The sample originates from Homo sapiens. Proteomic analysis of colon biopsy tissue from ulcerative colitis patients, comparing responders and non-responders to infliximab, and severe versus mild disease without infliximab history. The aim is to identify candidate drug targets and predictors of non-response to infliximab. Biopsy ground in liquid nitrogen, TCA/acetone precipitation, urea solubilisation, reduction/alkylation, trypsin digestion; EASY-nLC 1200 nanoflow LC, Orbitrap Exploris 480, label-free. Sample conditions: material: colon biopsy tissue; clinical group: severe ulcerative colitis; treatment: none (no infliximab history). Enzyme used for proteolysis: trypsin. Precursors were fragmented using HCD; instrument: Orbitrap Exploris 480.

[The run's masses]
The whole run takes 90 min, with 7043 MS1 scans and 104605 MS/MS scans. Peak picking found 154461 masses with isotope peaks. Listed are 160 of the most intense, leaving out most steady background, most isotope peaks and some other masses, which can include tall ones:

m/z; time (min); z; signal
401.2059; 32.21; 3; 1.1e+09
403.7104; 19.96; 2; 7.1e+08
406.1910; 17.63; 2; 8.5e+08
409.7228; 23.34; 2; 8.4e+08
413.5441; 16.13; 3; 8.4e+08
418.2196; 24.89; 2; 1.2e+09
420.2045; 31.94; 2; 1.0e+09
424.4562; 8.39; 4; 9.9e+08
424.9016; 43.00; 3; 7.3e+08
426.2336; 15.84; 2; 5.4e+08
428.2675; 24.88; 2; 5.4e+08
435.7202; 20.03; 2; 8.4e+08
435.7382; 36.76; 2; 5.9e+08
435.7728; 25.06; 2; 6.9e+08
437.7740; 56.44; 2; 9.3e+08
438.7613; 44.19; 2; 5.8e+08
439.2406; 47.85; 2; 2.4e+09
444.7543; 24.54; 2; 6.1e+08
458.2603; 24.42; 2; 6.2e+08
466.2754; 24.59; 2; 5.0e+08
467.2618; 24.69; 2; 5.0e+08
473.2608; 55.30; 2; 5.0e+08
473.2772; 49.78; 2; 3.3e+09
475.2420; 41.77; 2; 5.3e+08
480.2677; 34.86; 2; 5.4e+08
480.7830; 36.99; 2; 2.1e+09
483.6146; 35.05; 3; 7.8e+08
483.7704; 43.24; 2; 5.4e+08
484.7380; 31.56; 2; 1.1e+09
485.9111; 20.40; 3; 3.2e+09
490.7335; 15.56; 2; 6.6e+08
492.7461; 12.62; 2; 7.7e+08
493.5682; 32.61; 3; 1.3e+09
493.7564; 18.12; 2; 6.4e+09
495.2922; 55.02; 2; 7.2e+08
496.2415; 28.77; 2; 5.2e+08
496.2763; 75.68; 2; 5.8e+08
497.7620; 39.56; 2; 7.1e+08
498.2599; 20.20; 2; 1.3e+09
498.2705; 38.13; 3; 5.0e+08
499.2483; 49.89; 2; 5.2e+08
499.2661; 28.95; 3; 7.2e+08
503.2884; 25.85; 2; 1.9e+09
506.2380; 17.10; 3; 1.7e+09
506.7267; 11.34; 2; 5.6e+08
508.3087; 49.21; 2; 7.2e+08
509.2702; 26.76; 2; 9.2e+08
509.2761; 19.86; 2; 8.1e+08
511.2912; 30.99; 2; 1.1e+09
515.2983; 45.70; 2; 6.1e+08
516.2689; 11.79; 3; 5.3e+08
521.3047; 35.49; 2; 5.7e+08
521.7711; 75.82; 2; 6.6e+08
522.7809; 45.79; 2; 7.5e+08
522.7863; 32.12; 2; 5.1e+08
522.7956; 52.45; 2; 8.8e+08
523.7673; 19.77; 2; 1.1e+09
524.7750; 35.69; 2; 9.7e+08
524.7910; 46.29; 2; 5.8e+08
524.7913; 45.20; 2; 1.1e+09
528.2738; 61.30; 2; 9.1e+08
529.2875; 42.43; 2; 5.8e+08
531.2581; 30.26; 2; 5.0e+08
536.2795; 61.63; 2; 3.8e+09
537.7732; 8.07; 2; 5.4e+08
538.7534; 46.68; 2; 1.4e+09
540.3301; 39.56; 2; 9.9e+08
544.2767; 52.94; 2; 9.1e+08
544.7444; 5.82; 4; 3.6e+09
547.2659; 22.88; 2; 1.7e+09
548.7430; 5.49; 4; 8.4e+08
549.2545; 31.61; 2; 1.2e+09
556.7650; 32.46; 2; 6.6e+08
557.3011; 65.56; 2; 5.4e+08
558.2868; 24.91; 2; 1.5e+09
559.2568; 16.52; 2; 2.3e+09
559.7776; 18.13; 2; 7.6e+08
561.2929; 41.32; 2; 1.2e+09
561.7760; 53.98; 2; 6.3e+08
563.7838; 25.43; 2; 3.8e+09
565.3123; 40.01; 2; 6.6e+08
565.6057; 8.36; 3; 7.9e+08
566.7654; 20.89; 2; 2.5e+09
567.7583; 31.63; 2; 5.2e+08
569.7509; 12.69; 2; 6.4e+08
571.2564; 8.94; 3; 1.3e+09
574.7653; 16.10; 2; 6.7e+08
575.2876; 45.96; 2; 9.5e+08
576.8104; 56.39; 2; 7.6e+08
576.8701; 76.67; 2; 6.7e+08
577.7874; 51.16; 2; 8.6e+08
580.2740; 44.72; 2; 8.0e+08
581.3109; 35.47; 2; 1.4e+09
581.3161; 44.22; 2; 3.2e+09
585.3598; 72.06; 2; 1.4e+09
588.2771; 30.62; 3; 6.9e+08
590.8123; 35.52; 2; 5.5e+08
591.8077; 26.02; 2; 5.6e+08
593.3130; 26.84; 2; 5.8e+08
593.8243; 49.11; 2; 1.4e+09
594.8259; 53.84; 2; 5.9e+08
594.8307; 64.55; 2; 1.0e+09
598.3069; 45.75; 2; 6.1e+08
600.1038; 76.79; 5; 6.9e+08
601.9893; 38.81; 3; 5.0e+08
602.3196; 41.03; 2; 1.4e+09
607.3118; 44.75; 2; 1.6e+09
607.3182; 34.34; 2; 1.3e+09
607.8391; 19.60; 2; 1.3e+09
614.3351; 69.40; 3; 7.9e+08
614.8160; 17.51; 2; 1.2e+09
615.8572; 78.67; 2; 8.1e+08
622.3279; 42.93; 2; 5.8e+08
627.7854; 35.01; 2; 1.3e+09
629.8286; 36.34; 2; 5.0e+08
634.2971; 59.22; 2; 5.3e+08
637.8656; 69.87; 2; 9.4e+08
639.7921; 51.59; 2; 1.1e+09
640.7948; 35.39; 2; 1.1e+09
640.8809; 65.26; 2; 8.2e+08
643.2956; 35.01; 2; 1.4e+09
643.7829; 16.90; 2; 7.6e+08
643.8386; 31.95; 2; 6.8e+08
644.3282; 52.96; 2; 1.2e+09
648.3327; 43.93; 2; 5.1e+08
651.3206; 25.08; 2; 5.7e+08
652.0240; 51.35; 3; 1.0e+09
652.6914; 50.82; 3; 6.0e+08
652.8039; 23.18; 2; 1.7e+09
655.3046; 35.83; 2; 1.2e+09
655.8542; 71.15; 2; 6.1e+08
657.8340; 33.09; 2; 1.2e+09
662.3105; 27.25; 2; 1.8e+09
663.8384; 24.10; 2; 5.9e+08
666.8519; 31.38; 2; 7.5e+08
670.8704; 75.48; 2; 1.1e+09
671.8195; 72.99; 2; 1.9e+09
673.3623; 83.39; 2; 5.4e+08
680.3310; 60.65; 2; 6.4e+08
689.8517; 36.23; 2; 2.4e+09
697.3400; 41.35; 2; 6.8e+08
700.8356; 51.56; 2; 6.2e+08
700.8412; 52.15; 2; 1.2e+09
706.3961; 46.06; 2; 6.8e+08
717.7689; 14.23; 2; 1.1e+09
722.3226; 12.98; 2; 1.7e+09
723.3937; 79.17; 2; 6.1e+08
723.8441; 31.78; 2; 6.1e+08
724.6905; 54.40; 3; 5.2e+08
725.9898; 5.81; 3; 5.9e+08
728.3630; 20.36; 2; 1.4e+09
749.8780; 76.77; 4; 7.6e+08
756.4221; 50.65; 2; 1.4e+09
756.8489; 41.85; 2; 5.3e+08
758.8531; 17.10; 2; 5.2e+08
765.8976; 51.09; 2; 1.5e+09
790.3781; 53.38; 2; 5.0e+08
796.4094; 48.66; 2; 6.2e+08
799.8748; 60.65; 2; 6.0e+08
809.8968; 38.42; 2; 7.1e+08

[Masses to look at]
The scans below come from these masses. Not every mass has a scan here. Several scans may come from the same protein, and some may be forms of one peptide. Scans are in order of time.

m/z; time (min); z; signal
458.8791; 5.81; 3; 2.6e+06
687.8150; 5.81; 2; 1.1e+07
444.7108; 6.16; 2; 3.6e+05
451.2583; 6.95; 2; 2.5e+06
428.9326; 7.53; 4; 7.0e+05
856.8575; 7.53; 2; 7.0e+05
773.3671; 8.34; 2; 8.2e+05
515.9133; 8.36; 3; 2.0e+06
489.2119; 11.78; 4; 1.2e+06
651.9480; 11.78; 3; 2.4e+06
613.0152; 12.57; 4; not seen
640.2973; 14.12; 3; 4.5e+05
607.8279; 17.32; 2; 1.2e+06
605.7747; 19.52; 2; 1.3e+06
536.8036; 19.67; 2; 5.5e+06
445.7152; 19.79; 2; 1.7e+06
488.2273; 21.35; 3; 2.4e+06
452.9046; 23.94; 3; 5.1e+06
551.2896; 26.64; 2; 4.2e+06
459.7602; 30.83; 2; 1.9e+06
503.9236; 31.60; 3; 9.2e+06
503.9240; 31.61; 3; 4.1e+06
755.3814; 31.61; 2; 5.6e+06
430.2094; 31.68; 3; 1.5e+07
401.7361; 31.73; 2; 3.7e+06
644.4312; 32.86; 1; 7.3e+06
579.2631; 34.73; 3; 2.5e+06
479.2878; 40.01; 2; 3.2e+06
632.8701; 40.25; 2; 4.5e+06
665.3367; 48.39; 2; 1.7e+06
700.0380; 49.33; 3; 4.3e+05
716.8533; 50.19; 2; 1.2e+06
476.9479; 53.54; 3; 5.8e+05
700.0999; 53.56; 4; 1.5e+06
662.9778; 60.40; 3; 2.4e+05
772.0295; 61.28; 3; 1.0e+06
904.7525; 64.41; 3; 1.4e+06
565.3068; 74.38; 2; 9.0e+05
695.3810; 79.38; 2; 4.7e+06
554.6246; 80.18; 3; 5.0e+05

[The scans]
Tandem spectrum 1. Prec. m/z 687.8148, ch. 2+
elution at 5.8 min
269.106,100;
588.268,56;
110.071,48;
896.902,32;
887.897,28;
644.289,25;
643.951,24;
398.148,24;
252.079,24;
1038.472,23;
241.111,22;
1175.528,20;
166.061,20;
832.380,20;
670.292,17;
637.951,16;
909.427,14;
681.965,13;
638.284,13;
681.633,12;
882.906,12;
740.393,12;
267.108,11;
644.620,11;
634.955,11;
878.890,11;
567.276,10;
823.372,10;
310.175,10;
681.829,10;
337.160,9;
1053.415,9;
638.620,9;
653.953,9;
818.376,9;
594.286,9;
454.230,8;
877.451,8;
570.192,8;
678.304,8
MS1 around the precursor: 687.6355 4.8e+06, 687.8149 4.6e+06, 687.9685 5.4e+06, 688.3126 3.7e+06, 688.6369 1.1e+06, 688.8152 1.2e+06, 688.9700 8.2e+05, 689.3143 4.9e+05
Peak labels: 310.18 y2; 567.28 y4; 909.43 y7; 1038.47 y8; 1175.53 y9; 588.27 y9(2+); 337.16 b3; 110.07 Imm-H
Likeliest peptide: AQHEDQVEQYK
Match confidence: high

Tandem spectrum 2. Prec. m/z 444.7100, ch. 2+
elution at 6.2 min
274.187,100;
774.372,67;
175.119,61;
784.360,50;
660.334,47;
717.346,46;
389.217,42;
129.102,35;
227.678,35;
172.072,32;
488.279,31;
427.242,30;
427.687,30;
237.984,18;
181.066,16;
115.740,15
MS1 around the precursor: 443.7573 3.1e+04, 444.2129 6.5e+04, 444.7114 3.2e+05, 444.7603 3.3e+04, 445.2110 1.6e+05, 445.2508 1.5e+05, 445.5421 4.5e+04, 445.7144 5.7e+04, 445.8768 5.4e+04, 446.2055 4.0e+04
Peak labels: 175.12 y1; 274.19 y2; 389.22 y3; 488.28 y4; 660.33 y6; 717.35 y7; 774.37 y8; 172.07 b2
Likeliest peptide: NGGGDVDVR
Match confidence: high

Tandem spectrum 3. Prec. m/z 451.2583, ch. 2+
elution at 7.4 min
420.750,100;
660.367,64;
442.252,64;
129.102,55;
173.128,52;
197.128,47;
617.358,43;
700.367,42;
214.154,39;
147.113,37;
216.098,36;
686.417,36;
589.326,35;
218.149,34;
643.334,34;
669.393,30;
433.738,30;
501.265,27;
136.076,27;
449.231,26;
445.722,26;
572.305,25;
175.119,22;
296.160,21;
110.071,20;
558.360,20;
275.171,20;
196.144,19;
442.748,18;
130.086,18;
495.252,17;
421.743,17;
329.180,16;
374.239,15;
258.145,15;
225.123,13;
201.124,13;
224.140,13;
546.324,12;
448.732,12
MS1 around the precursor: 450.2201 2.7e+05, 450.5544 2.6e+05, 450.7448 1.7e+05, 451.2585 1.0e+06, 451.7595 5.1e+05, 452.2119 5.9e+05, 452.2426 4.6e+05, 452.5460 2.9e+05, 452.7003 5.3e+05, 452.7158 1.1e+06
Peak labels: 147.11 y1; 218.15 y2; 589.33 y5; 660.37 y6; 129.10 y1-H2O; 130.09 y1-NH3; 201.12 y2-NH3; 329.18 y3-H2O; 501.27 y4-NH3; 572.31 y5-NH3; 643.33 y6-NH3; 224.14 b2-H2O; 225.12 b2-NH3; 296.16 b3-NH3; 214.15 a2; 442.25 p-H2O(2+); 442.75 p-NH3(2+)
Likeliest peptide: QLAAK[+43.0058]EAK
Match confidence: fairly high
Not ruled out: SQQALVQK, very low
The evidence is split between these peptides.

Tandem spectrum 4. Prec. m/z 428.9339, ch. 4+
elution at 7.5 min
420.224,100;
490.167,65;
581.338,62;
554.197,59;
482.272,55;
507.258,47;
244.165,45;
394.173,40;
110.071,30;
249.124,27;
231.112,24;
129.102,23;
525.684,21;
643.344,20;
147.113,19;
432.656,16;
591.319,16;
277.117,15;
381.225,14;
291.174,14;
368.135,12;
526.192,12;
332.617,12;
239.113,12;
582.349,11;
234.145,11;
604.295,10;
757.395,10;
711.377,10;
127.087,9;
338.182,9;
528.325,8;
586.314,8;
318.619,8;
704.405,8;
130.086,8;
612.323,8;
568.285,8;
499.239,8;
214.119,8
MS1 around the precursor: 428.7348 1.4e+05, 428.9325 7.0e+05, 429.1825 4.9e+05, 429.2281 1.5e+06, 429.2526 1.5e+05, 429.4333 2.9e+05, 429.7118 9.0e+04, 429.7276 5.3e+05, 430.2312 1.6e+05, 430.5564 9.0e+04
Peak labels: 147.11 y1; 234.15 y2; 394.17 y3; 507.26 y4; 332.62 b5(2+); 368.14 b6(2+); 432.66 b7(2+); 490.17 b8(2+); 525.68 b9(2+); 554.20 b10(2+); 129.10 y1-H2O; 130.09 y1-NH3; 110.07 Imm-H
Likeliest peptide: HNC[+57.0215]DHAEDAGVIC[+57.0215]SK
Match confidence: high

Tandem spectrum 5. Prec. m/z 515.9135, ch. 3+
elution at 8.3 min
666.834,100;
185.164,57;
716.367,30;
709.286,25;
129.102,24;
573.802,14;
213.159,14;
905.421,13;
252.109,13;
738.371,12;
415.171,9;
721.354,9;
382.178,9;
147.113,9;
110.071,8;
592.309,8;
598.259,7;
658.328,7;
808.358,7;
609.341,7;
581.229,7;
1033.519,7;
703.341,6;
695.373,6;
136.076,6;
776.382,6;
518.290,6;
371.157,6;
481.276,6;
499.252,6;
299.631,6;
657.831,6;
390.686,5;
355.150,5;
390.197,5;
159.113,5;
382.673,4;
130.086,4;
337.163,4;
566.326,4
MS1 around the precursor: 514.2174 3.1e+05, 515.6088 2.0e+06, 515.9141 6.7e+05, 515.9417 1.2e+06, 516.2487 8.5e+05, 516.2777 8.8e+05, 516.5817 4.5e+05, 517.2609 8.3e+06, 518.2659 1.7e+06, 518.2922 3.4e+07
Compared with scan 1, the neutral mass is about 171.10 Da heavier. Recurring here: scan 1's b3. Moved by the same mass: that scan's y2 to 481.28 (y3 here), y4 to 738.37 (y5 here).
Peak labels: 147.11 y1; 481.28 y3; 609.34 y4; 738.37 y5; 337.16 b3; 581.23 b5; 709.29 b6; 355.15 b6(2+); 808.36 b7; 129.10 y1-H2O; 130.09 y1-NH3; 592.31 y4-NH3; 721.35 y5-NH3; 110.07 Imm-H; 136.08 Imm-Y
Likeliest peptide: AQHEDQVEQYK[+43.0058]K
Match confidence: fairly high

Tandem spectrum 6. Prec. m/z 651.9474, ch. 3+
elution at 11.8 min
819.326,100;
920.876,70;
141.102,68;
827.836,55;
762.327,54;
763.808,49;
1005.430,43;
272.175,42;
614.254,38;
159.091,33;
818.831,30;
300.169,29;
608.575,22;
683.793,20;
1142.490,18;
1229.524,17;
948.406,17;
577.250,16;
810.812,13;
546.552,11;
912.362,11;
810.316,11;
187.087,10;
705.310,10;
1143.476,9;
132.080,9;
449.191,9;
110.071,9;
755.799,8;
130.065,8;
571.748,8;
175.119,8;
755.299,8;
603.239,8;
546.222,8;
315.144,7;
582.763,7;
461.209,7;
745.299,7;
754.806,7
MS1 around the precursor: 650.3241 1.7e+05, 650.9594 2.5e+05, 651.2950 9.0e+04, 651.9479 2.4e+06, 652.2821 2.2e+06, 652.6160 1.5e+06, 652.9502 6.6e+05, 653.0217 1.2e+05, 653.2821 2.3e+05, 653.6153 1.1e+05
Peak labels: 175.12 y1; 449.19 y3; 577.25 y4; 705.31 y5; 762.33 y6; 948.41 y7; 1005.43 y8; 1142.49 y9; 571.75 y9(2+); 1229.52 y10; 683.79 y11(2+); 763.81 y12(2+); 827.84 y13(2+); 920.88 y14(2+); 614.25 y14(3+); 300.17 b2; 745.30 y6-NH3; 754.81 y12-H2O(2+); 755.30 y12-NH3(2+); 818.83 y13-H2O(2+); 819.33 y13-NH3(2+); 912.36 y14-NH3(2+); 272.18 a2; 315.14 internal WQ; 110.07 Imm-H; 159.09 Imm-W; 755.80 y12-NH3(2+) 13C
Likeliest peptide: IWQC[+57.0215]HSHGWGQQNC[+57.0215]R
Match confidence: high

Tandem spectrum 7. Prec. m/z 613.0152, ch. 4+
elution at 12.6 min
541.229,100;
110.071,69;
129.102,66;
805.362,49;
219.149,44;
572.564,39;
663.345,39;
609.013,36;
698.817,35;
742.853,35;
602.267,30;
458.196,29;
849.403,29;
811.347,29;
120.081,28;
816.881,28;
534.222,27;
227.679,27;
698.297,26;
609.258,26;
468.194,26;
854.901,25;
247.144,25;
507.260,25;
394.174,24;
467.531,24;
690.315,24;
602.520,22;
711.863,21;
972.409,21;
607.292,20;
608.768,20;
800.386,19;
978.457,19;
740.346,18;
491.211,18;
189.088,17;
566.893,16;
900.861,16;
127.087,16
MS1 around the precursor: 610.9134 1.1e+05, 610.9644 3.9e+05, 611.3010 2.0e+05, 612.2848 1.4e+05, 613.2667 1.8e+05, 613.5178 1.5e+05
Peak labels: 394.17 y3; 507.26 y4; 663.35 y6; 849.40 y8; 978.46 y9; 609.26 b5; 467.53 b11(3+); 491.21 b12(3+); 534.22 b13(3+); 572.56 b14(3+); 129.10 y1-H2O; 608.77 p-NH3(4+); 110.07 Imm-H; 609.01 p-NH3(4+) 13C
Likeliest peptide: [+43.0058]-HQGWGKHNC[+57.0215]DHAEDAGVIC[+57.0215]SK
Match confidence: very low

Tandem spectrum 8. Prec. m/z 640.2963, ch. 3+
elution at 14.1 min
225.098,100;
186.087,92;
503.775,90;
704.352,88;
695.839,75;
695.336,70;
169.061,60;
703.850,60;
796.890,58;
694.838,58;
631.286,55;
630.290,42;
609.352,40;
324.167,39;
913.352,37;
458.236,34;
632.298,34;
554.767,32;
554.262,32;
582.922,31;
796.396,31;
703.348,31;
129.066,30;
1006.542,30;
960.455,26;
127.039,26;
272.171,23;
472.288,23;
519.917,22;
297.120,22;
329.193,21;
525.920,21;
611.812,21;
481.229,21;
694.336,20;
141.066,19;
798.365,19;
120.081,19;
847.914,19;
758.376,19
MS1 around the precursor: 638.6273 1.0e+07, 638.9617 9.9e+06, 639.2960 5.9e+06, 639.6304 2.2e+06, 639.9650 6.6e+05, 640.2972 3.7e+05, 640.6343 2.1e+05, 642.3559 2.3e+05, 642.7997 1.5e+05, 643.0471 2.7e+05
Peak labels: 272.17 y2; 472.29 y4; 1006.54 y9; 503.78 y9(2+); 611.81 y11(2+); 798.37 y14(2+); 225.10 b2; 324.17 b3; 913.35 b8
Likeliest peptide: SHVEEDTDPNSVHSIPR
Match confidence: fairly high

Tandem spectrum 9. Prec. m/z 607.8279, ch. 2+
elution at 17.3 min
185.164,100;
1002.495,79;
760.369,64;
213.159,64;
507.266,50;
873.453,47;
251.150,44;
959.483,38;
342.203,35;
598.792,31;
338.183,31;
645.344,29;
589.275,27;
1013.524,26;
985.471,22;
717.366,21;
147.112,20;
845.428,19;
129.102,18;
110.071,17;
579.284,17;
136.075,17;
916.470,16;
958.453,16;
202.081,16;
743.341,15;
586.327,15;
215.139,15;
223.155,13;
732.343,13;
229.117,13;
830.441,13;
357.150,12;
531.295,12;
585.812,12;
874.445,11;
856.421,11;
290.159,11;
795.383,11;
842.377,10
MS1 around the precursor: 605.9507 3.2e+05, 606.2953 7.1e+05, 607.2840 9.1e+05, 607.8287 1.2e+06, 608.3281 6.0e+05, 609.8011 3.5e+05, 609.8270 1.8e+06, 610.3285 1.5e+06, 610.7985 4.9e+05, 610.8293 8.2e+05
Peak labels: 531.30 y4; 645.34 y5; 760.37 y6; 873.45 y7; 1002.50 y8; 213.16 b2; 342.20 b3; 743.34 y6-NH3; 856.42 y7-NH3; 985.47 y8-NH3; 185.16 a2; 229.12 internal VE
Likeliest peptide: LVEIDNGK[+43.0058]QR
Match confidence: fairly high

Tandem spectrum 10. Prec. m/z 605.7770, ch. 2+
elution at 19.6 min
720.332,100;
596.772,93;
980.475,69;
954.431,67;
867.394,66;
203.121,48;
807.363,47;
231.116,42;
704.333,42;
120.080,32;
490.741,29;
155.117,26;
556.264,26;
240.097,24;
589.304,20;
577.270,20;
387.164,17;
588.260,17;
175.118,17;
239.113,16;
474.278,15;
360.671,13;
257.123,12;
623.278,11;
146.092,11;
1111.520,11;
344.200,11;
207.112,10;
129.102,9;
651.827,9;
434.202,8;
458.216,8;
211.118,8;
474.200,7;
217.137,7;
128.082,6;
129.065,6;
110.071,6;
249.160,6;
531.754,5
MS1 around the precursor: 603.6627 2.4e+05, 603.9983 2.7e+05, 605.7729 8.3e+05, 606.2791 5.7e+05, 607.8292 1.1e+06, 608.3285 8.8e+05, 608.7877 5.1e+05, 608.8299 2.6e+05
Peak labels: 175.12 y1; 623.28 y5; 720.33 y6; 360.67 y6(2+); 807.36 y7; 954.43 y8; 257.12 b2; 239.11 b2-H2O; 240.10 b2-NH3; 387.16 b3-NH3; 474.20 b4-NH3; 596.77 p-H2O(2+); 120.08 Imm-F
Likeliest peptide: QQFSPSMTER
Match confidence: high

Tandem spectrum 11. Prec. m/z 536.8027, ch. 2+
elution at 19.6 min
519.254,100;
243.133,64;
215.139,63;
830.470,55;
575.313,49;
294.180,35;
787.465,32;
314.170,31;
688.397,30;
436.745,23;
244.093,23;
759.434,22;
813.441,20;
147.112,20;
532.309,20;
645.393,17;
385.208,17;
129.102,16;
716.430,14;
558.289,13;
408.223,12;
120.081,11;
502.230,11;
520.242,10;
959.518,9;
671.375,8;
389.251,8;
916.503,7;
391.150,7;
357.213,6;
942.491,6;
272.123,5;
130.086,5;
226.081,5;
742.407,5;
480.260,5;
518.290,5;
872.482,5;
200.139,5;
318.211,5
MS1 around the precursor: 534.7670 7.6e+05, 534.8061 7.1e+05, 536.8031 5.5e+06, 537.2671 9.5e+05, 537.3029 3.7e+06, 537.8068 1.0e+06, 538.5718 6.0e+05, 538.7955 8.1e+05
Peak labels: 147.11 y1; 318.21 y2; 389.25 y3; 518.29 y4; 575.31 y5; 688.40 y6; 759.43 y7; 830.47 y8; 959.52 y9; 480.26 y9(2+); 243.13 b2; 314.17 b3; 385.21 b4; 129.10 y1-H2O; 130.09 y1-NH3; 558.29 y5-NH3; 671.38 y6-NH3; 742.41 y7-NH3; 813.44 y8-NH3; 942.49 y9-NH3; 215.14 a2; 357.21 a4; 272.12 internal EAA
Likeliest peptide: LEAALGEAK[+43.0058]K
Match confidence: fairly high

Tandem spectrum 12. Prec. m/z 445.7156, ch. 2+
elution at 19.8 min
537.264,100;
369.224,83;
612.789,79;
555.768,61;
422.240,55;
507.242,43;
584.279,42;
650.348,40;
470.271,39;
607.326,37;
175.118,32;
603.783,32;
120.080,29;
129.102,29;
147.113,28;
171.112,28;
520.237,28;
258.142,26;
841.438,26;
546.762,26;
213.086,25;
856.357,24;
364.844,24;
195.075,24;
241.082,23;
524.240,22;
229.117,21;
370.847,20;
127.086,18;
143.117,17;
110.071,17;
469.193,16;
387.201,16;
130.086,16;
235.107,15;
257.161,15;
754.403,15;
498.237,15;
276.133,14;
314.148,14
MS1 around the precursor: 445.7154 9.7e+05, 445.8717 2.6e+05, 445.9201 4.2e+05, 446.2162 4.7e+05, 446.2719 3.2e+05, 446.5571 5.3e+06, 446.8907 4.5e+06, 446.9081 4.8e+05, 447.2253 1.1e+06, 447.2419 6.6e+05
Peak labels: 147.11 y1; 422.24 y3; 537.26 y4; 650.35 y5; 241.08 b2; 469.19 b4; 129.10 y1-H2O; 130.09 y1-NH3; 257.16 y2-H2O; 258.14 y2-NH3; 520.24 y4-NH3; 213.09 a2; 120.08 Imm-F
Likeliest peptide: [-18.0106]-EELDFQK
Match confidence: medium

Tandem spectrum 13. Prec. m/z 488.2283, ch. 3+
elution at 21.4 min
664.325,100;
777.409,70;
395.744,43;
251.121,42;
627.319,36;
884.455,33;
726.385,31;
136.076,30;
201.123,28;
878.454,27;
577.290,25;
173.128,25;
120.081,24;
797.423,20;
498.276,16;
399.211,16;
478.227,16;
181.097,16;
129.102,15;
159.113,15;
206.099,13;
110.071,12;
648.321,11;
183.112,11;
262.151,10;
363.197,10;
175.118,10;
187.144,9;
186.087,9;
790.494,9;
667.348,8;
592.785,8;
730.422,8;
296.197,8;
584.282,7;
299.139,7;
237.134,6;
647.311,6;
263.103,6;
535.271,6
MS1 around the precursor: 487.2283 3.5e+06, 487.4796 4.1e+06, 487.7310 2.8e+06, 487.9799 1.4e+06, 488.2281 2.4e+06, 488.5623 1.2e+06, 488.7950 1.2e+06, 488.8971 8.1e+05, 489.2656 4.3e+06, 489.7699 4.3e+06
Peak labels: 175.12 y1; 262.15 y2; 399.21 y3; 498.28 y4; 627.32 y5; 726.39 y6; 797.42 y7; 884.46 y8; 535.27 y10(2+); 592.79 y11(2+); 251.12 a2; 110.07 Imm-H; 120.08 Imm-F
Likeliest peptide: MFDGQSAVEVHSR
Match confidence: high

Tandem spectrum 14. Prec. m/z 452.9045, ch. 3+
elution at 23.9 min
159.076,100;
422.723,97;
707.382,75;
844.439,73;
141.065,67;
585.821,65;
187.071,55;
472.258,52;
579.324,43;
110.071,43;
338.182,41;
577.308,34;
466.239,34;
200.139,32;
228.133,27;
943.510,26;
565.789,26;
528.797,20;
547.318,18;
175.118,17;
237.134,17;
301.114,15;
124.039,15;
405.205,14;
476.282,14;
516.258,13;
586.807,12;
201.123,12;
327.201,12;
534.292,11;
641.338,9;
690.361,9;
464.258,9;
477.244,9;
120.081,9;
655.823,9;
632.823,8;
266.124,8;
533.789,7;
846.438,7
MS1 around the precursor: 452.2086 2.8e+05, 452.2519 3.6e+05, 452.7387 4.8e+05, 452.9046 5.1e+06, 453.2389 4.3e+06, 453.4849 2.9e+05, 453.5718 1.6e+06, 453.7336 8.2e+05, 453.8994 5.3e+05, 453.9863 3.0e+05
Peak labels: 175.12 y1; 338.18 y2; 466.24 y3; 579.32 y4; 707.38 y5; 844.44 y6; 422.72 y6(2+); 943.51 y7; 472.26 y7(2+); 528.80 y8(2+); 585.82 y9(2+); 187.07 b2; 301.11 b3; 690.36 y5-NH3; 577.31 y9-NH3(2+); 641.34 y10-H2O(2+); 159.08 a2; 200.14 internal NL-CO; 228.13 internal NL; 237.13 internal VH; 266.12 internal HQ; 327.20 internal NLV; 464.26 internal NLVH; 110.07 Imm-H
Likeliest peptide: GENLVHQIQYR
Match confidence: high

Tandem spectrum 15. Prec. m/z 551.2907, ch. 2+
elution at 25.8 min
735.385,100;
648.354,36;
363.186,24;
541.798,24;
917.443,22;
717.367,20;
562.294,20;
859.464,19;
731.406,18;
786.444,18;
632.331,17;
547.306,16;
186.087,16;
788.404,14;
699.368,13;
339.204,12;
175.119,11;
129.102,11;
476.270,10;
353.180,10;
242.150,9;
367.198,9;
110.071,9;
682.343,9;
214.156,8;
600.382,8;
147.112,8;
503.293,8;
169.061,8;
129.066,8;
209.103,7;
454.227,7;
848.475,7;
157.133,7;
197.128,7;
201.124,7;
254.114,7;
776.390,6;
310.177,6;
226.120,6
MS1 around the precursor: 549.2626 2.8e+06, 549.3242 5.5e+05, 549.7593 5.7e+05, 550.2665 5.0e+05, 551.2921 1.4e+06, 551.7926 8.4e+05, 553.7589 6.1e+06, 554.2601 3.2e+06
Peak labels: 147.11 y1; 363.19 y3; 476.27 y4; 547.31 y5; 648.35 y6; 735.39 y7; 848.48 y8; 254.11 b3; 367.20 b4; 454.23 b5; 129.10 y1-H2O; 226.12 a3; 339.20 a4; 201.12 internal LS
Likeliest peptide: [-18.0106]-EAALSTALSEK
Match confidence: medium

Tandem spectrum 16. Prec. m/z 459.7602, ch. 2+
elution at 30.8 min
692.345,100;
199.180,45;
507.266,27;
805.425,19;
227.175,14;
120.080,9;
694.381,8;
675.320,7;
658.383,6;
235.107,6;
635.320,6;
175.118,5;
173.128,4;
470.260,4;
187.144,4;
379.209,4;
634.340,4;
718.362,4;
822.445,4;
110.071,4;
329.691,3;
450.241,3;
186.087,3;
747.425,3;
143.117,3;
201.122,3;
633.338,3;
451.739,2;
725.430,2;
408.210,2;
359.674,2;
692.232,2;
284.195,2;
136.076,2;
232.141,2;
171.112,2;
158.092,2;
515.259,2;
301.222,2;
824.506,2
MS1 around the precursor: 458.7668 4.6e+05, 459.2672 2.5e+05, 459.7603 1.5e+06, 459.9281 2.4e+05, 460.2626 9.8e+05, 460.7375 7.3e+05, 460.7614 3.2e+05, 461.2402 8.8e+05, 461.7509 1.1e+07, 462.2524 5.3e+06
Peak labels: 175.12 y1; 232.14 y2; 379.21 y3; 450.24 y4; 507.27 y5; 635.32 y6; 692.35 y7; 805.43 y8; 227.18 b2; 284.20 b3; 158.09 y1-NH3; 675.32 y7-NH3; 199.18 a2; 143.12 internal LG-CO; 171.11 internal LG; 186.09 internal GQ; 120.08 Imm-F
Likeliest peptide: LLGQGAFGR
Match confidence: high

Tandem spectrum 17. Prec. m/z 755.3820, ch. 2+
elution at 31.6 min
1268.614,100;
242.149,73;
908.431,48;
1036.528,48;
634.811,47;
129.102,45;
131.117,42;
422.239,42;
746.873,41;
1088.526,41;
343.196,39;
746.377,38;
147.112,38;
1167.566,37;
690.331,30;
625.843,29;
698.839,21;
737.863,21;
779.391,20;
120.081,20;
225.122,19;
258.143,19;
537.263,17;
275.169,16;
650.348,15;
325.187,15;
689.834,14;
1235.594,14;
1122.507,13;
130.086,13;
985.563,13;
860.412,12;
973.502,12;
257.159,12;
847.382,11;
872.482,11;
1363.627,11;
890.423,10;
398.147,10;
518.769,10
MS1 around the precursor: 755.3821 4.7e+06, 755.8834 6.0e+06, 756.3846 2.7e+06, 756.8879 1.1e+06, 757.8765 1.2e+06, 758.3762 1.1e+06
Peak labels: 147.11 y1; 275.17 y2; 422.24 y3; 537.26 y4; 650.35 y5; 779.39 y6; 908.43 y7; 1036.53 y8; 518.77 y8(2+); 1167.57 y9; 1268.61 y10; 634.81 y10(2+); 698.84 y11(2+); 242.15 b2; 343.20 b3; 860.41 b7; 973.50 b8; 1088.53 b9; 1235.59 b10; 129.10 y1-H2O; 130.09 y1-NH3; 257.16 y2-H2O; 258.14 y2-NH3; 890.42 y7-H2O; 689.83 y11-H2O(2+); 690.33 y11-NH3(2+); 225.12 b2-NH3; 325.19 b3-H2O; 746.38 p-H2O(2+); 746.87 p-NH3(2+); 120.08 Imm-F
Likeliest peptide: LQTMKEELDFQK
Match confidence: high

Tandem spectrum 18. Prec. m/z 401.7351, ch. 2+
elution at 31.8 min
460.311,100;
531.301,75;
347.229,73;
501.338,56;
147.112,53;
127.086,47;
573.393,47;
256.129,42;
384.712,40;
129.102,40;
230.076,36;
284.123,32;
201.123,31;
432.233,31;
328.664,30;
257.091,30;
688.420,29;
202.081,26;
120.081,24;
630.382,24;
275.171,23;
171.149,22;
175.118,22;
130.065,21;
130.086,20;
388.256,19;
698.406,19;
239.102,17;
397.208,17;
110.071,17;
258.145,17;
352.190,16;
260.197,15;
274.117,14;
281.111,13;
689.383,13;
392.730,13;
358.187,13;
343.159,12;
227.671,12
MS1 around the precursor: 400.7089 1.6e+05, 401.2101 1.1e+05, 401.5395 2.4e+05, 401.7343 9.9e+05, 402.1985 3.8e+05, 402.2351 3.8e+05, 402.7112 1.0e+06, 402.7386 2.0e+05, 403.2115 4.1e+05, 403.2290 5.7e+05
Peak labels: 147.11 y1; 260.20 y2; 347.23 y3; 460.31 y4; 573.39 y5; 688.42 y6; 230.08 b2; 343.16 b3; 129.10 y1-H2O; 130.09 y1-NH3; 202.08 a2; 392.73 p-H2O(2+)
Likeliest peptide: NDLISIK
Match confidence: high

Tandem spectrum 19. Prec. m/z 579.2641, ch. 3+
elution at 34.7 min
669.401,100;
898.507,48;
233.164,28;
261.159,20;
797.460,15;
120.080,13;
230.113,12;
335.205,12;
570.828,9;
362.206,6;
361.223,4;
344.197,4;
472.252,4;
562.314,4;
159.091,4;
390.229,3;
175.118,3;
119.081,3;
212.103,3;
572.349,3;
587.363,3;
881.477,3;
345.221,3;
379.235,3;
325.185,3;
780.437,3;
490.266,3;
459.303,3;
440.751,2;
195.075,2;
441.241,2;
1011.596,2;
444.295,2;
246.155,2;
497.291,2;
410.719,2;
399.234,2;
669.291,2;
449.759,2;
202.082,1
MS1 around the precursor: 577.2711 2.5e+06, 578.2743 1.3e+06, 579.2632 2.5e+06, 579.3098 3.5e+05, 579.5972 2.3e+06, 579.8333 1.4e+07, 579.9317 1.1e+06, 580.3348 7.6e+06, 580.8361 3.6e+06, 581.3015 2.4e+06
Peak labels: 175.12 y1; 459.30 y3; 587.36 y4; 202.08 b2; 159.09 Imm-W
Likeliest peptide: SNEDQSMGNWQIK[+43.0058]R
Match confidence: low

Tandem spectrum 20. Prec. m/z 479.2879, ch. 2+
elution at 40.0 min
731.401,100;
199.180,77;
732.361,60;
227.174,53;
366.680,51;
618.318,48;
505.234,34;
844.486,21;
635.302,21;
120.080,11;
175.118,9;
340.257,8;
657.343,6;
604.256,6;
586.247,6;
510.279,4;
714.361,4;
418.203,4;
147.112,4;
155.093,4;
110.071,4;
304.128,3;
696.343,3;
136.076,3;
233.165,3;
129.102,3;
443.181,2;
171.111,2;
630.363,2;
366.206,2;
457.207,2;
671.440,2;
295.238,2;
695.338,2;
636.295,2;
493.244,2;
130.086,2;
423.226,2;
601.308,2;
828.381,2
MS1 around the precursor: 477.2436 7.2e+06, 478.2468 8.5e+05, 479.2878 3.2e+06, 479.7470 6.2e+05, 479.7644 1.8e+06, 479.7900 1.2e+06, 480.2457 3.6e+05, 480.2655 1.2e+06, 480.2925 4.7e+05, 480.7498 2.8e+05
Peak labels: 175.12 y1; 418.20 y3; 505.23 y4; 618.32 y5; 731.40 y6; 366.21 y6(2+); 844.49 y7; 227.17 b2; 340.26 b3; 199.18 a2
Likeliest peptide: ILLLSQDR
Match confidence: high

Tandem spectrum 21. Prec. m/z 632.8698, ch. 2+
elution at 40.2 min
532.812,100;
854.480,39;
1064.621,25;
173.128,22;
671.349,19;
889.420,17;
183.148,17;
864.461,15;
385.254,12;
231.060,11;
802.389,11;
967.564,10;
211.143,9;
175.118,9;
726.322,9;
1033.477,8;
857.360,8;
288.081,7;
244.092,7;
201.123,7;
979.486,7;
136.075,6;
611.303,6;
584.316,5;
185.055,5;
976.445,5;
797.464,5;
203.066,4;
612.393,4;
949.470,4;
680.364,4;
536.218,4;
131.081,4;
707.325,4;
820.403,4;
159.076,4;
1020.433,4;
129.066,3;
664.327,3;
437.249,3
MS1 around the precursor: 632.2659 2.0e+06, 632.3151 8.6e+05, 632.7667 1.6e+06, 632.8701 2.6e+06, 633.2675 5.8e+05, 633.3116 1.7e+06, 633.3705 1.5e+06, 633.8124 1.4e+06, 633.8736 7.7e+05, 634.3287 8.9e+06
Peak labels: 175.12 y1; 385.25 y3; 797.46 y7; 854.48 y8; 967.56 y9; 1064.62 y10; 532.81 y10(2+); 201.12 b2; 173.13 a2; 183.15 internal PL-CO; 211.14 internal PL
Likeliest peptide: TVPLGGQQVPLR
Match confidence: high

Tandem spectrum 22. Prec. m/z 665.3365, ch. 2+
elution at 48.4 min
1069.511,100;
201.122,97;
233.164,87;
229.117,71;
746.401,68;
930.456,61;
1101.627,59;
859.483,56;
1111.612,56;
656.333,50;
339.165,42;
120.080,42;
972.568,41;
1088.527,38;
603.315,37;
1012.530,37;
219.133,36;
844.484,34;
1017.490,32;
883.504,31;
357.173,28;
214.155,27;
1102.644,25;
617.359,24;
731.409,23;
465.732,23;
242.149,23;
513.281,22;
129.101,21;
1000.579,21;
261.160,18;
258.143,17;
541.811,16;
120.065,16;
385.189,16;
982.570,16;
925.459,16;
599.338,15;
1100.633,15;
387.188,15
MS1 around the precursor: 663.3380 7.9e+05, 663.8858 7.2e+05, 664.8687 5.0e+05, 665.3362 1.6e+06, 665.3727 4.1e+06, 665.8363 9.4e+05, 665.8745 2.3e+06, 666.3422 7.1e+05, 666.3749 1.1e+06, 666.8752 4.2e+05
Peak labels: 930.46 y8; 465.73 y8(2+); 1017.49 y9; 1088.53 y10; 242.15 b2; 214.16 a2; 656.33 p-H2O(2+)
Likeliest peptide: QLASPC[+57.0215]GAWALR
Match confidence: fairly high

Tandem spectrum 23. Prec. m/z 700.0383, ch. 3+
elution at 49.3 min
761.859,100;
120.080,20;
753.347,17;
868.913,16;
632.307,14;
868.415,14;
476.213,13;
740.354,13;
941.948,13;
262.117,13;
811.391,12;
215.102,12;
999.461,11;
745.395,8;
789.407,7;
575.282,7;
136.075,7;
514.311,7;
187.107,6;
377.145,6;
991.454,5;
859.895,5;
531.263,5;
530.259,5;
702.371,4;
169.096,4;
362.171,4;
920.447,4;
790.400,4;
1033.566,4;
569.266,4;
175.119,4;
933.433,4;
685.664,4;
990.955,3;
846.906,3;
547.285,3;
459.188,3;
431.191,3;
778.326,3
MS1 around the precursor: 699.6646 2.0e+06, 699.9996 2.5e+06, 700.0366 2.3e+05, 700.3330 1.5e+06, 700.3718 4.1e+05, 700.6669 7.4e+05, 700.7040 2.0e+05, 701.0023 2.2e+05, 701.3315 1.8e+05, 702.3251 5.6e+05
Peak labels: 175.12 y1; 514.31 y4; 702.37 y6; 789.41 y7; 1033.57 b10; 136.08 Imm-Y
Likeliest peptide: VKPQPPLSDAYLSGMPAK[+43.0058]R
Match confidence: low

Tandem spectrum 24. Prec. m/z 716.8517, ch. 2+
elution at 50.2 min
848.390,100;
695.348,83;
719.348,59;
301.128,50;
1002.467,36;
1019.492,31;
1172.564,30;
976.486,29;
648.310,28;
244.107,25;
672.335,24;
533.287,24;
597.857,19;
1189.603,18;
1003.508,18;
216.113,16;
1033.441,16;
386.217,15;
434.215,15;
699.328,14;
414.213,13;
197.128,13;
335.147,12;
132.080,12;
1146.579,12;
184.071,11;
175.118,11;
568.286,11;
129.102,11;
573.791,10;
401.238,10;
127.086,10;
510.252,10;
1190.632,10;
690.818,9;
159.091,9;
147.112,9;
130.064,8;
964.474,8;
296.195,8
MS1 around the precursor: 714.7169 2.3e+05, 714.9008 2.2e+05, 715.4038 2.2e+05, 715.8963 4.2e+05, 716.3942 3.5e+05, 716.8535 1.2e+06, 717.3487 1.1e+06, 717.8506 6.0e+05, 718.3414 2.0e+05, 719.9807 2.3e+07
Peak labels: 175.12 y1; 335.15 y2; 434.22 y3; 533.29 y4; 648.31 y5; 719.35 y6; 848.39 y7; 1019.49 y8; 510.25 y8(2+); 1189.60 y10; 244.11 b2; 301.13 b3; 414.21 b4; 1002.47 y8-NH3; 1172.56 y10-NH3; 568.29 b5-NH3; 216.11 a2; 386.22 a4; 159.09 Imm-W
Likeliest peptide: GWGLK[+43.0058]EADVVC[+57.0215]R
Match confidence: fairly high

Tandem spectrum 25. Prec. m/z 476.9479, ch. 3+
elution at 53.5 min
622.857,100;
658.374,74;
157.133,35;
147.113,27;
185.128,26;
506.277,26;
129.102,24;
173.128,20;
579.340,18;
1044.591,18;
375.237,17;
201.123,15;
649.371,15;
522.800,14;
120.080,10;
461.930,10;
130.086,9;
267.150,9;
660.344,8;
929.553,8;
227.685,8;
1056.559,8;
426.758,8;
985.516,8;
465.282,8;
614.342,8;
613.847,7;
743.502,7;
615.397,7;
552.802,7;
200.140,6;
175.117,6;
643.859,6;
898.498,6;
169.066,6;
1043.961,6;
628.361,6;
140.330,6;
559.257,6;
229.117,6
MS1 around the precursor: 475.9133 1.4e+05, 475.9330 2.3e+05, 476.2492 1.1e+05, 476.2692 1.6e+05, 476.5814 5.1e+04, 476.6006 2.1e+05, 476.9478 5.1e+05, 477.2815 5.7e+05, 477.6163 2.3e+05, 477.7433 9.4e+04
Peak labels: 147.11 y1; 615.40 y5; 743.50 y6; 929.55 y8; 465.28 y8(2+); 1044.59 y9; 522.80 y9(2+); 579.34 y10(2+); 622.86 y11(2+); 658.37 y12(2+); 185.13 b2; 1056.56 b10; 129.10 y1-H2O; 130.09 y1-NH3; 613.85 y11-H2O(2+); 614.34 y11-NH3(2+); 649.37 y12-H2O(2+); 157.13 a2; 173.13 internal SL-CO; 201.12 internal SL; 229.12 internal LD
Likeliest peptide: LASLDGEKLELLK
Match confidence: high

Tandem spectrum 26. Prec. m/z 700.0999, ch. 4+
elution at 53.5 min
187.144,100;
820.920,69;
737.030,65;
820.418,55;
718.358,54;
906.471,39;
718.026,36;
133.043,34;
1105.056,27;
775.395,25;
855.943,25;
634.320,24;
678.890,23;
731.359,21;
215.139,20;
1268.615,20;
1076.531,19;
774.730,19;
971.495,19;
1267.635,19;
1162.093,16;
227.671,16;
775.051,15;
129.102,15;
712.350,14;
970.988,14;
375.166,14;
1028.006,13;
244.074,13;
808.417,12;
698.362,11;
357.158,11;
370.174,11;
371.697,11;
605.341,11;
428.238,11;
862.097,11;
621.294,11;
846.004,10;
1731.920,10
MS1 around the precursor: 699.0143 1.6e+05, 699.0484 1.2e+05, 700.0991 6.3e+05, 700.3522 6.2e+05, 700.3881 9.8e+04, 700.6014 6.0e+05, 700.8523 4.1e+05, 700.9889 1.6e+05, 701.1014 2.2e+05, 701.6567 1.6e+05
Peak labels: 371.70 y6(2+); 428.24 y7(2+); 1267.64 y11; 634.32 y11(2+); 698.36 y12(2+); 820.42 y14(2+); 855.94 y15(2+); 906.47 y16(2+); 970.99 y17(2+); 1028.01 y18(2+); 1076.53 y19(2+); 718.03 y19(3+); 1105.06 y20(2+); 737.03 y20(3+); 774.73 y21(3+); 808.42 y22(3+); 215.14 b2; 375.17 b3; 357.16 b3-H2O; 187.14 a2; 133.04 Imm-C(cam); 718.36 y19(3+) 13C; 820.92 y14(2+) 13C; 971.50 y17(2+) 13C
Likeliest peptide: TLC[+57.0215]TLGPNETAPFKPEGELHELSTR
Match confidence: high

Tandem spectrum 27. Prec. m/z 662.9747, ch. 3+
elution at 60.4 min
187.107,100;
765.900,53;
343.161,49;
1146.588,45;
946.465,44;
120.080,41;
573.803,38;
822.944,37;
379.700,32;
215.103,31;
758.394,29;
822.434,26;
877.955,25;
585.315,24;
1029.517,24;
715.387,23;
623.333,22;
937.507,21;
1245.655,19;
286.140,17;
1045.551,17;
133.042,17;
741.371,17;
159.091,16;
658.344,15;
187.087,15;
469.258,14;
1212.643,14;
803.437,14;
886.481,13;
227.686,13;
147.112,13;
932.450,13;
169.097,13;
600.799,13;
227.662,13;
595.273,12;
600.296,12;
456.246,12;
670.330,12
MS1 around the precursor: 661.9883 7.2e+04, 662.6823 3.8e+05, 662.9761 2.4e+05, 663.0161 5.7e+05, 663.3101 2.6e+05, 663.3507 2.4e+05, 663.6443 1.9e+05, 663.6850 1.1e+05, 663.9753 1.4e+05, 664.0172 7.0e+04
Peak labels: 758.39 y5; 379.70 y5(2+); 932.45 y7; 1029.52 y8; 595.27 y9(2+); 670.33 b6; 741.37 y5-NH3; 133.04 Imm-C(cam); 159.09 Imm-W
Likeliest peptide: GPDTLWQC[+57.0215]PSSPWEK[+43.0058]R
Match confidence: low

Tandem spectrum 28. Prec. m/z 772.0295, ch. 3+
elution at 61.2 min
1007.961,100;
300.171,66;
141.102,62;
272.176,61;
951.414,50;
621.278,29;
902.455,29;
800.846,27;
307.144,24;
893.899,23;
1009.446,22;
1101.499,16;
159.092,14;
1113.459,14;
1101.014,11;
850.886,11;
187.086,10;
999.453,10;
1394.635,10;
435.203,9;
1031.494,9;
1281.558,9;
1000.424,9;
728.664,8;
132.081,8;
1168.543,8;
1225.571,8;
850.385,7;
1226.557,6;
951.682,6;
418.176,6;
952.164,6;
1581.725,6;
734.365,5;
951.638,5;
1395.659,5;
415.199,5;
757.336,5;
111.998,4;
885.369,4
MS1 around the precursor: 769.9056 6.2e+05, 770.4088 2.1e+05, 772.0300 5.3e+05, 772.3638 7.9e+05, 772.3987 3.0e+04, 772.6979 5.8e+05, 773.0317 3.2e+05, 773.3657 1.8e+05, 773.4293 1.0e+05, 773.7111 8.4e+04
Peak labels: 307.14 y2; 435.20 y3; 621.28 y4; 734.37 y5; 902.46 y7; 1031.49 y8; 1168.54 y9; 1225.57 y10; 757.34 y12(2+); 800.85 y13(2+); 850.39 y14(2+); 893.90 y15(2+); 951.41 y16(2+); 1007.96 y17(2+); 1101.01 y18(2+); 300.17 b2; 418.18 y3-NH3; 999.45 y17-NH3(2+); 1394.64 b12-H2O; 272.18 a2; 415.20 internal WLD; 159.09 Imm-W; 850.89 y14(2+) 13C
Likeliest peptide: IWLDSVSC[+57.0215]QGHEPAIWQC[+57.0215]K
Match confidence: high

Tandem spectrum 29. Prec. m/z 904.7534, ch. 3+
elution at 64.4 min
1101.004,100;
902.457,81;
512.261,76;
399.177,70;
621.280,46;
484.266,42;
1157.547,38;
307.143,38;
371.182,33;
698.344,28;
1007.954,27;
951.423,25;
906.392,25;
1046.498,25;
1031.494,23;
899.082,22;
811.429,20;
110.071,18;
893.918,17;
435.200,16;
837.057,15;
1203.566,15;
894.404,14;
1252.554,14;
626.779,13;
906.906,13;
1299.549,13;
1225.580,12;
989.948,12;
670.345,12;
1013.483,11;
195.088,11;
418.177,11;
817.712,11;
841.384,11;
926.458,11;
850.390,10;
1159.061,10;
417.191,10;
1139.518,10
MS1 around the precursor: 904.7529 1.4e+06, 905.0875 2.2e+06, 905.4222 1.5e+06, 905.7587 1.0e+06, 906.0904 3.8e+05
Against scan 28, this peptide measures about 398.17 Da heavier. The peaks in common include scan 28's y7, y8, y10, y14(2+), y15(2+), y16(2+), y17(2+) and y18(2+). Moved by the same mass: scan 28's b2 to 698.34 (b6 here).
Peak labels: 307.14 y2; 435.20 y3; 621.28 y4; 902.46 y7; 1031.49 y8; 1225.58 y10; 850.39 y14(2+); 893.92 y15(2+); 951.42 y16(2+); 1007.95 y17(2+); 1101.00 y18(2+); 1157.55 y19(2+); 817.71 y20(3+); 399.18 b4; 512.26 b5; 698.34 b6; 811.43 b7; 926.46 b8; 1013.48 b9; 841.38 b15(2+); 989.95 b18(2+); 1046.50 b19(2+); 1139.52 b20(2+); 1203.57 b21(2+); 417.19 y3-H2O; 418.18 y3-NH3; 371.18 a4; 484.27 a5; 670.35 a6; 899.08 p-NH3(3+); 195.09 internal GH; 110.07 Imm-H
Likeliest peptide: GFGHIWLDSVSC[+57.0215]QGHEPAIWQC[+57.0215]K
Match confidence: high

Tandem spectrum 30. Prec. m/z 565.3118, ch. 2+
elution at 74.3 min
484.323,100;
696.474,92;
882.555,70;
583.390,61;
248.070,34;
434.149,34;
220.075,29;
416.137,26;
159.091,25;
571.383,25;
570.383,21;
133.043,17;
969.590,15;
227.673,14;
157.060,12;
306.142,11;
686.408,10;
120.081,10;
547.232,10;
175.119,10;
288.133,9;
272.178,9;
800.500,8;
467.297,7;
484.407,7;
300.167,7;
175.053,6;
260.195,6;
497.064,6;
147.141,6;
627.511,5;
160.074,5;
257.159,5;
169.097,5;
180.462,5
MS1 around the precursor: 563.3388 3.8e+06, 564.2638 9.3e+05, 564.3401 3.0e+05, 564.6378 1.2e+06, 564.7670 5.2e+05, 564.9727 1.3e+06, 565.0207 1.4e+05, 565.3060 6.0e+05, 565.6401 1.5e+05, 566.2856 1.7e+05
Peak labels: 175.12 y1; 484.32 y4; 583.39 y5; 696.47 y6; 882.56 y7; 969.59 y8; 248.07 b2; 434.15 b3; 547.23 b4; 257.16 y2-NH3; 467.30 y4-NH3; 416.14 b3-H2O; 133.04 a1; 220.08 a2; 159.09 Imm-W
Likeliest peptide: C[+57.0215]SWLVPLVR
Match confidence: high

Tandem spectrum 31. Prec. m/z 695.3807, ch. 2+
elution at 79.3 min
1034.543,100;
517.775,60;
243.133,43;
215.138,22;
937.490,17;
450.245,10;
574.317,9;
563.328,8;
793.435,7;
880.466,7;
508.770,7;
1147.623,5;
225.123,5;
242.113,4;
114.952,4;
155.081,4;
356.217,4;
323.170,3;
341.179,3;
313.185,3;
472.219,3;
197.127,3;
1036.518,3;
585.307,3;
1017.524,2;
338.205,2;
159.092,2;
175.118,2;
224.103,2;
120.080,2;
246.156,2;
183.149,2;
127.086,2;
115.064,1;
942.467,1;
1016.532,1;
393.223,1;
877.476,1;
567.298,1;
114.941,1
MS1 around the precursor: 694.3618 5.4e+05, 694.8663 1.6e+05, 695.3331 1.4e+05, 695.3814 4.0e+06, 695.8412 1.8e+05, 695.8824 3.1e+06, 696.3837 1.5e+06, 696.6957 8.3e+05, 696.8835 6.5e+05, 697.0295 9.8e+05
Peak labels: 175.12 y1; 246.16 y2; 393.22 y3; 450.25 y4; 563.33 y5; 793.44 y7; 880.47 y8; 937.49 y9; 1034.54 y10; 517.78 y10(2+); 1147.62 y11; 574.32 y11(2+); 243.13 b2; 356.22 b3; 1016.53 y10-H2O; 1017.52 y10-NH3; 508.77 y10-H2O(2+); 225.12 b2-H2O; 338.21 b3-H2O; 215.14 a2; 127.09 internal PG-CO; 155.08 internal PG; 224.10 internal PGS-H2O; 242.11 internal PGS; 341.18 internal PGSV; 472.22 internal PGSVM; 585.31 internal PGSVML; 120.08 Imm-F
Likeliest peptide: ELLPGSVMLGFAR
Match confidence: high

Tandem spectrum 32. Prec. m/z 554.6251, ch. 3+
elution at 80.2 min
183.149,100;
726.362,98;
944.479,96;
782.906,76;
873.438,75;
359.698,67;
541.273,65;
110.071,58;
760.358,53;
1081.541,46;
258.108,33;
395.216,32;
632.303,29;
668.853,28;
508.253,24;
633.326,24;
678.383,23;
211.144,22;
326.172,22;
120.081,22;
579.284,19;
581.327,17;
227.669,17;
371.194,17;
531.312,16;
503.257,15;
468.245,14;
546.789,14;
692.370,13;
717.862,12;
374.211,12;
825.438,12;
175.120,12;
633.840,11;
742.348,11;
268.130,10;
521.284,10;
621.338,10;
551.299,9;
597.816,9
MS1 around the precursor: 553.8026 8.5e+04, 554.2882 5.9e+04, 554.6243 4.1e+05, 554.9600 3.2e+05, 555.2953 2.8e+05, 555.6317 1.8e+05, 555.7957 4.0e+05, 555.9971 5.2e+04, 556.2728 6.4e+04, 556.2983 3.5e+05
Peak labels: 175.12 y1; 374.21 y3; 503.26 y4; 632.30 y5; 760.36 y6; 873.44 y7; 944.48 y8; 1081.54 y9; 541.27 y9(2+); 597.82 y10(2+); 633.33 y11(2+); 668.85 y12(2+); 726.36 y13(2+); 782.91 y14(2+); 211.14 b2; 326.17 b3; 468.25 b5; 581.33 b6; 359.70 b7(2+); 395.22 b8(2+); 742.35 y6-H2O; 717.86 y13-NH3(2+); 183.15 a2; 258.11 internal QE; 371.19 internal LQE; 110.07 Imm-H
Likeliest peptide: PLDAALHALQEEQAR
Match confidence: high

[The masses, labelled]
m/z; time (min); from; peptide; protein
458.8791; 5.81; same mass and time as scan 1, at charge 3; AQHEDQVEQYK; LMNA
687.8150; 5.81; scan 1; AQHEDQVEQYK; LMNA
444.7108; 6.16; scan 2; NGGGDVDVR; IFI35
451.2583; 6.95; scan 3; QLAAK[+43.0058]EAK; LMNA
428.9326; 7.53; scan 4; HNC[+57.0215]DHAEDAGVIC[+57.0215]SK; CD163
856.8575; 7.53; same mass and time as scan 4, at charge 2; HNC[+57.0215]DHAEDAGVIC[+57.0215]SK; CD163
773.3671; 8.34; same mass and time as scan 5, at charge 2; AQHEDQVEQYK[+43.0058]K; LMNA
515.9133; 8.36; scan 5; AQHEDQVEQYK[+43.0058]K; LMNA
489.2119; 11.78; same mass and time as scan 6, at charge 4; IWQC[+57.0215]HSHGWGQQNC[+57.0215]R; CD163
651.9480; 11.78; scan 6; IWQC[+57.0215]HSHGWGQQNC[+57.0215]R; CD163
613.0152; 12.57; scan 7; [+43.0058]-HQGWGKHNC[+57.0215]DHAEDAGVIC[+57.0215]SK (only a guess); CD163, if the peptide is right
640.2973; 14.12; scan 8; SHVEEDTDPNSVHSIPR; FBLN2
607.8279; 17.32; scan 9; LVEIDNGK[+43.0058]QR; LMNA
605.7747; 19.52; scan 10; QQFSPSMTER; DTX3L
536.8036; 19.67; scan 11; LEAALGEAK[+43.0058]K; LMNA
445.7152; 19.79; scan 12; [-18.0106]-EELDFQK (uncertain); LMNA, if the peptide is right
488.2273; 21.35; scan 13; MFDGQSAVEVHSR; LAMA4
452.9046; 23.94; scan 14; GENLVHQIQYR; CD163
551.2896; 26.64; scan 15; [-18.0106]-EAALSTALSEK (uncertain); LMNA, if the peptide is right
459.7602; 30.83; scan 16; LLGQGAFGR; MAP3K3 (or a close relative)
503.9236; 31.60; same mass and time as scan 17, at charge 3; LQTMKEELDFQK; LMNA
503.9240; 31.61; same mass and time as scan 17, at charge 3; LQTMKEELDFQK; LMNA
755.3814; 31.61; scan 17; LQTMKEELDFQK; LMNA
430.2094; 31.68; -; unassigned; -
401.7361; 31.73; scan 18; NDLISIK; FAM114A1
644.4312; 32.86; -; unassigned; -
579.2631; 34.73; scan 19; SNEDQSMGNWQIK[+43.0058]R (only a guess); LMNA, if the peptide is right
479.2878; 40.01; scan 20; ILLLSQDR; MAP3K3
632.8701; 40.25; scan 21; TVPLGGQQVPLR; IFI35
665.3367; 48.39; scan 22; QLASPC[+57.0215]GAWALR; NBEAL2
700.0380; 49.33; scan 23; VKPQPPLSDAYLSGMPAK[+43.0058]R (only a guess); BAG6, if the peptide is right
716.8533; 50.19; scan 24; GWGLK[+43.0058]EADVVC[+57.0215]R; CD163
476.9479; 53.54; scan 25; LASLDGEKLELLK; FAM114A1
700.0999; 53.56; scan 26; TLC[+57.0215]TLGPNETAPFKPEGELHELSTR; NBEAL2
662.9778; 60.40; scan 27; GPDTLWQC[+57.0215]PSSPWEK[+43.0058]R (only a guess); CD163, if the peptide is right
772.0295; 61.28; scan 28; IWLDSVSC[+57.0215]QGHEPAIWQC[+57.0215]K; CD163
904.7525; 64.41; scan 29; GFGHIWLDSVSC[+57.0215]QGHEPAIWQC[+57.0215]K; CD163
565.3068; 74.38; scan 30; C[+57.0215]SWLVPLVR; NBEAL2
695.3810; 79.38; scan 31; ELLPGSVMLGFAR; IFI35
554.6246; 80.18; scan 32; PLDAALHALQEEQAR; IFI35

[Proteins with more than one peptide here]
- Scans 1, 3, 5, 9, 11 and 17: 6 peptides of Prelamin-A/C (LMNA, P02545). These scans cover residues 172-181, 197-208, 226-235, 250-261 and 312-319 of its 664 residues. Scans 12, 15 and 19 may belong here too.
- Scans 2, 21, 31 and 32: 4 peptides of Interferon-induced 35 kDa protein (IFI35, P80217). These scans cover residues 4-18, 164-185 and 199-210 of its 286 residues.
- Scans 4, 6, 14, 24, 28 and 29: 6 peptides of Scavenger receptor cysteine-rich type 1 protein M130 (CD163, Q86VB7). These scans cover residues 246-260, 324-346, 401-412, 795-809 and 1087-1097 of its 1156 residues. Scans 7 and 27 may belong here too.
- Scans 16 and 20: 2 peptides of Mitogen-activated protein kinase kinase kinase 3 (MAP3K3, Q99759). These scans cover residues 118-125 and 367-375 of its 626 residues. 1 of the peptides could also come from a close relative.
- Scans 18 and 25: 2 peptides of Protein NOXP20 (FAM114A1, Q8IWE2). These scans cover residues 320-339 of its 563 residues.
- Scans 22, 26 and 30: 3 peptides of Neurobeachin-like protein 2 (NBEAL2, Q6ZNJ1). These scans cover residues 820-844, 1661-1669 and 1809-1820 of its 2754 residues.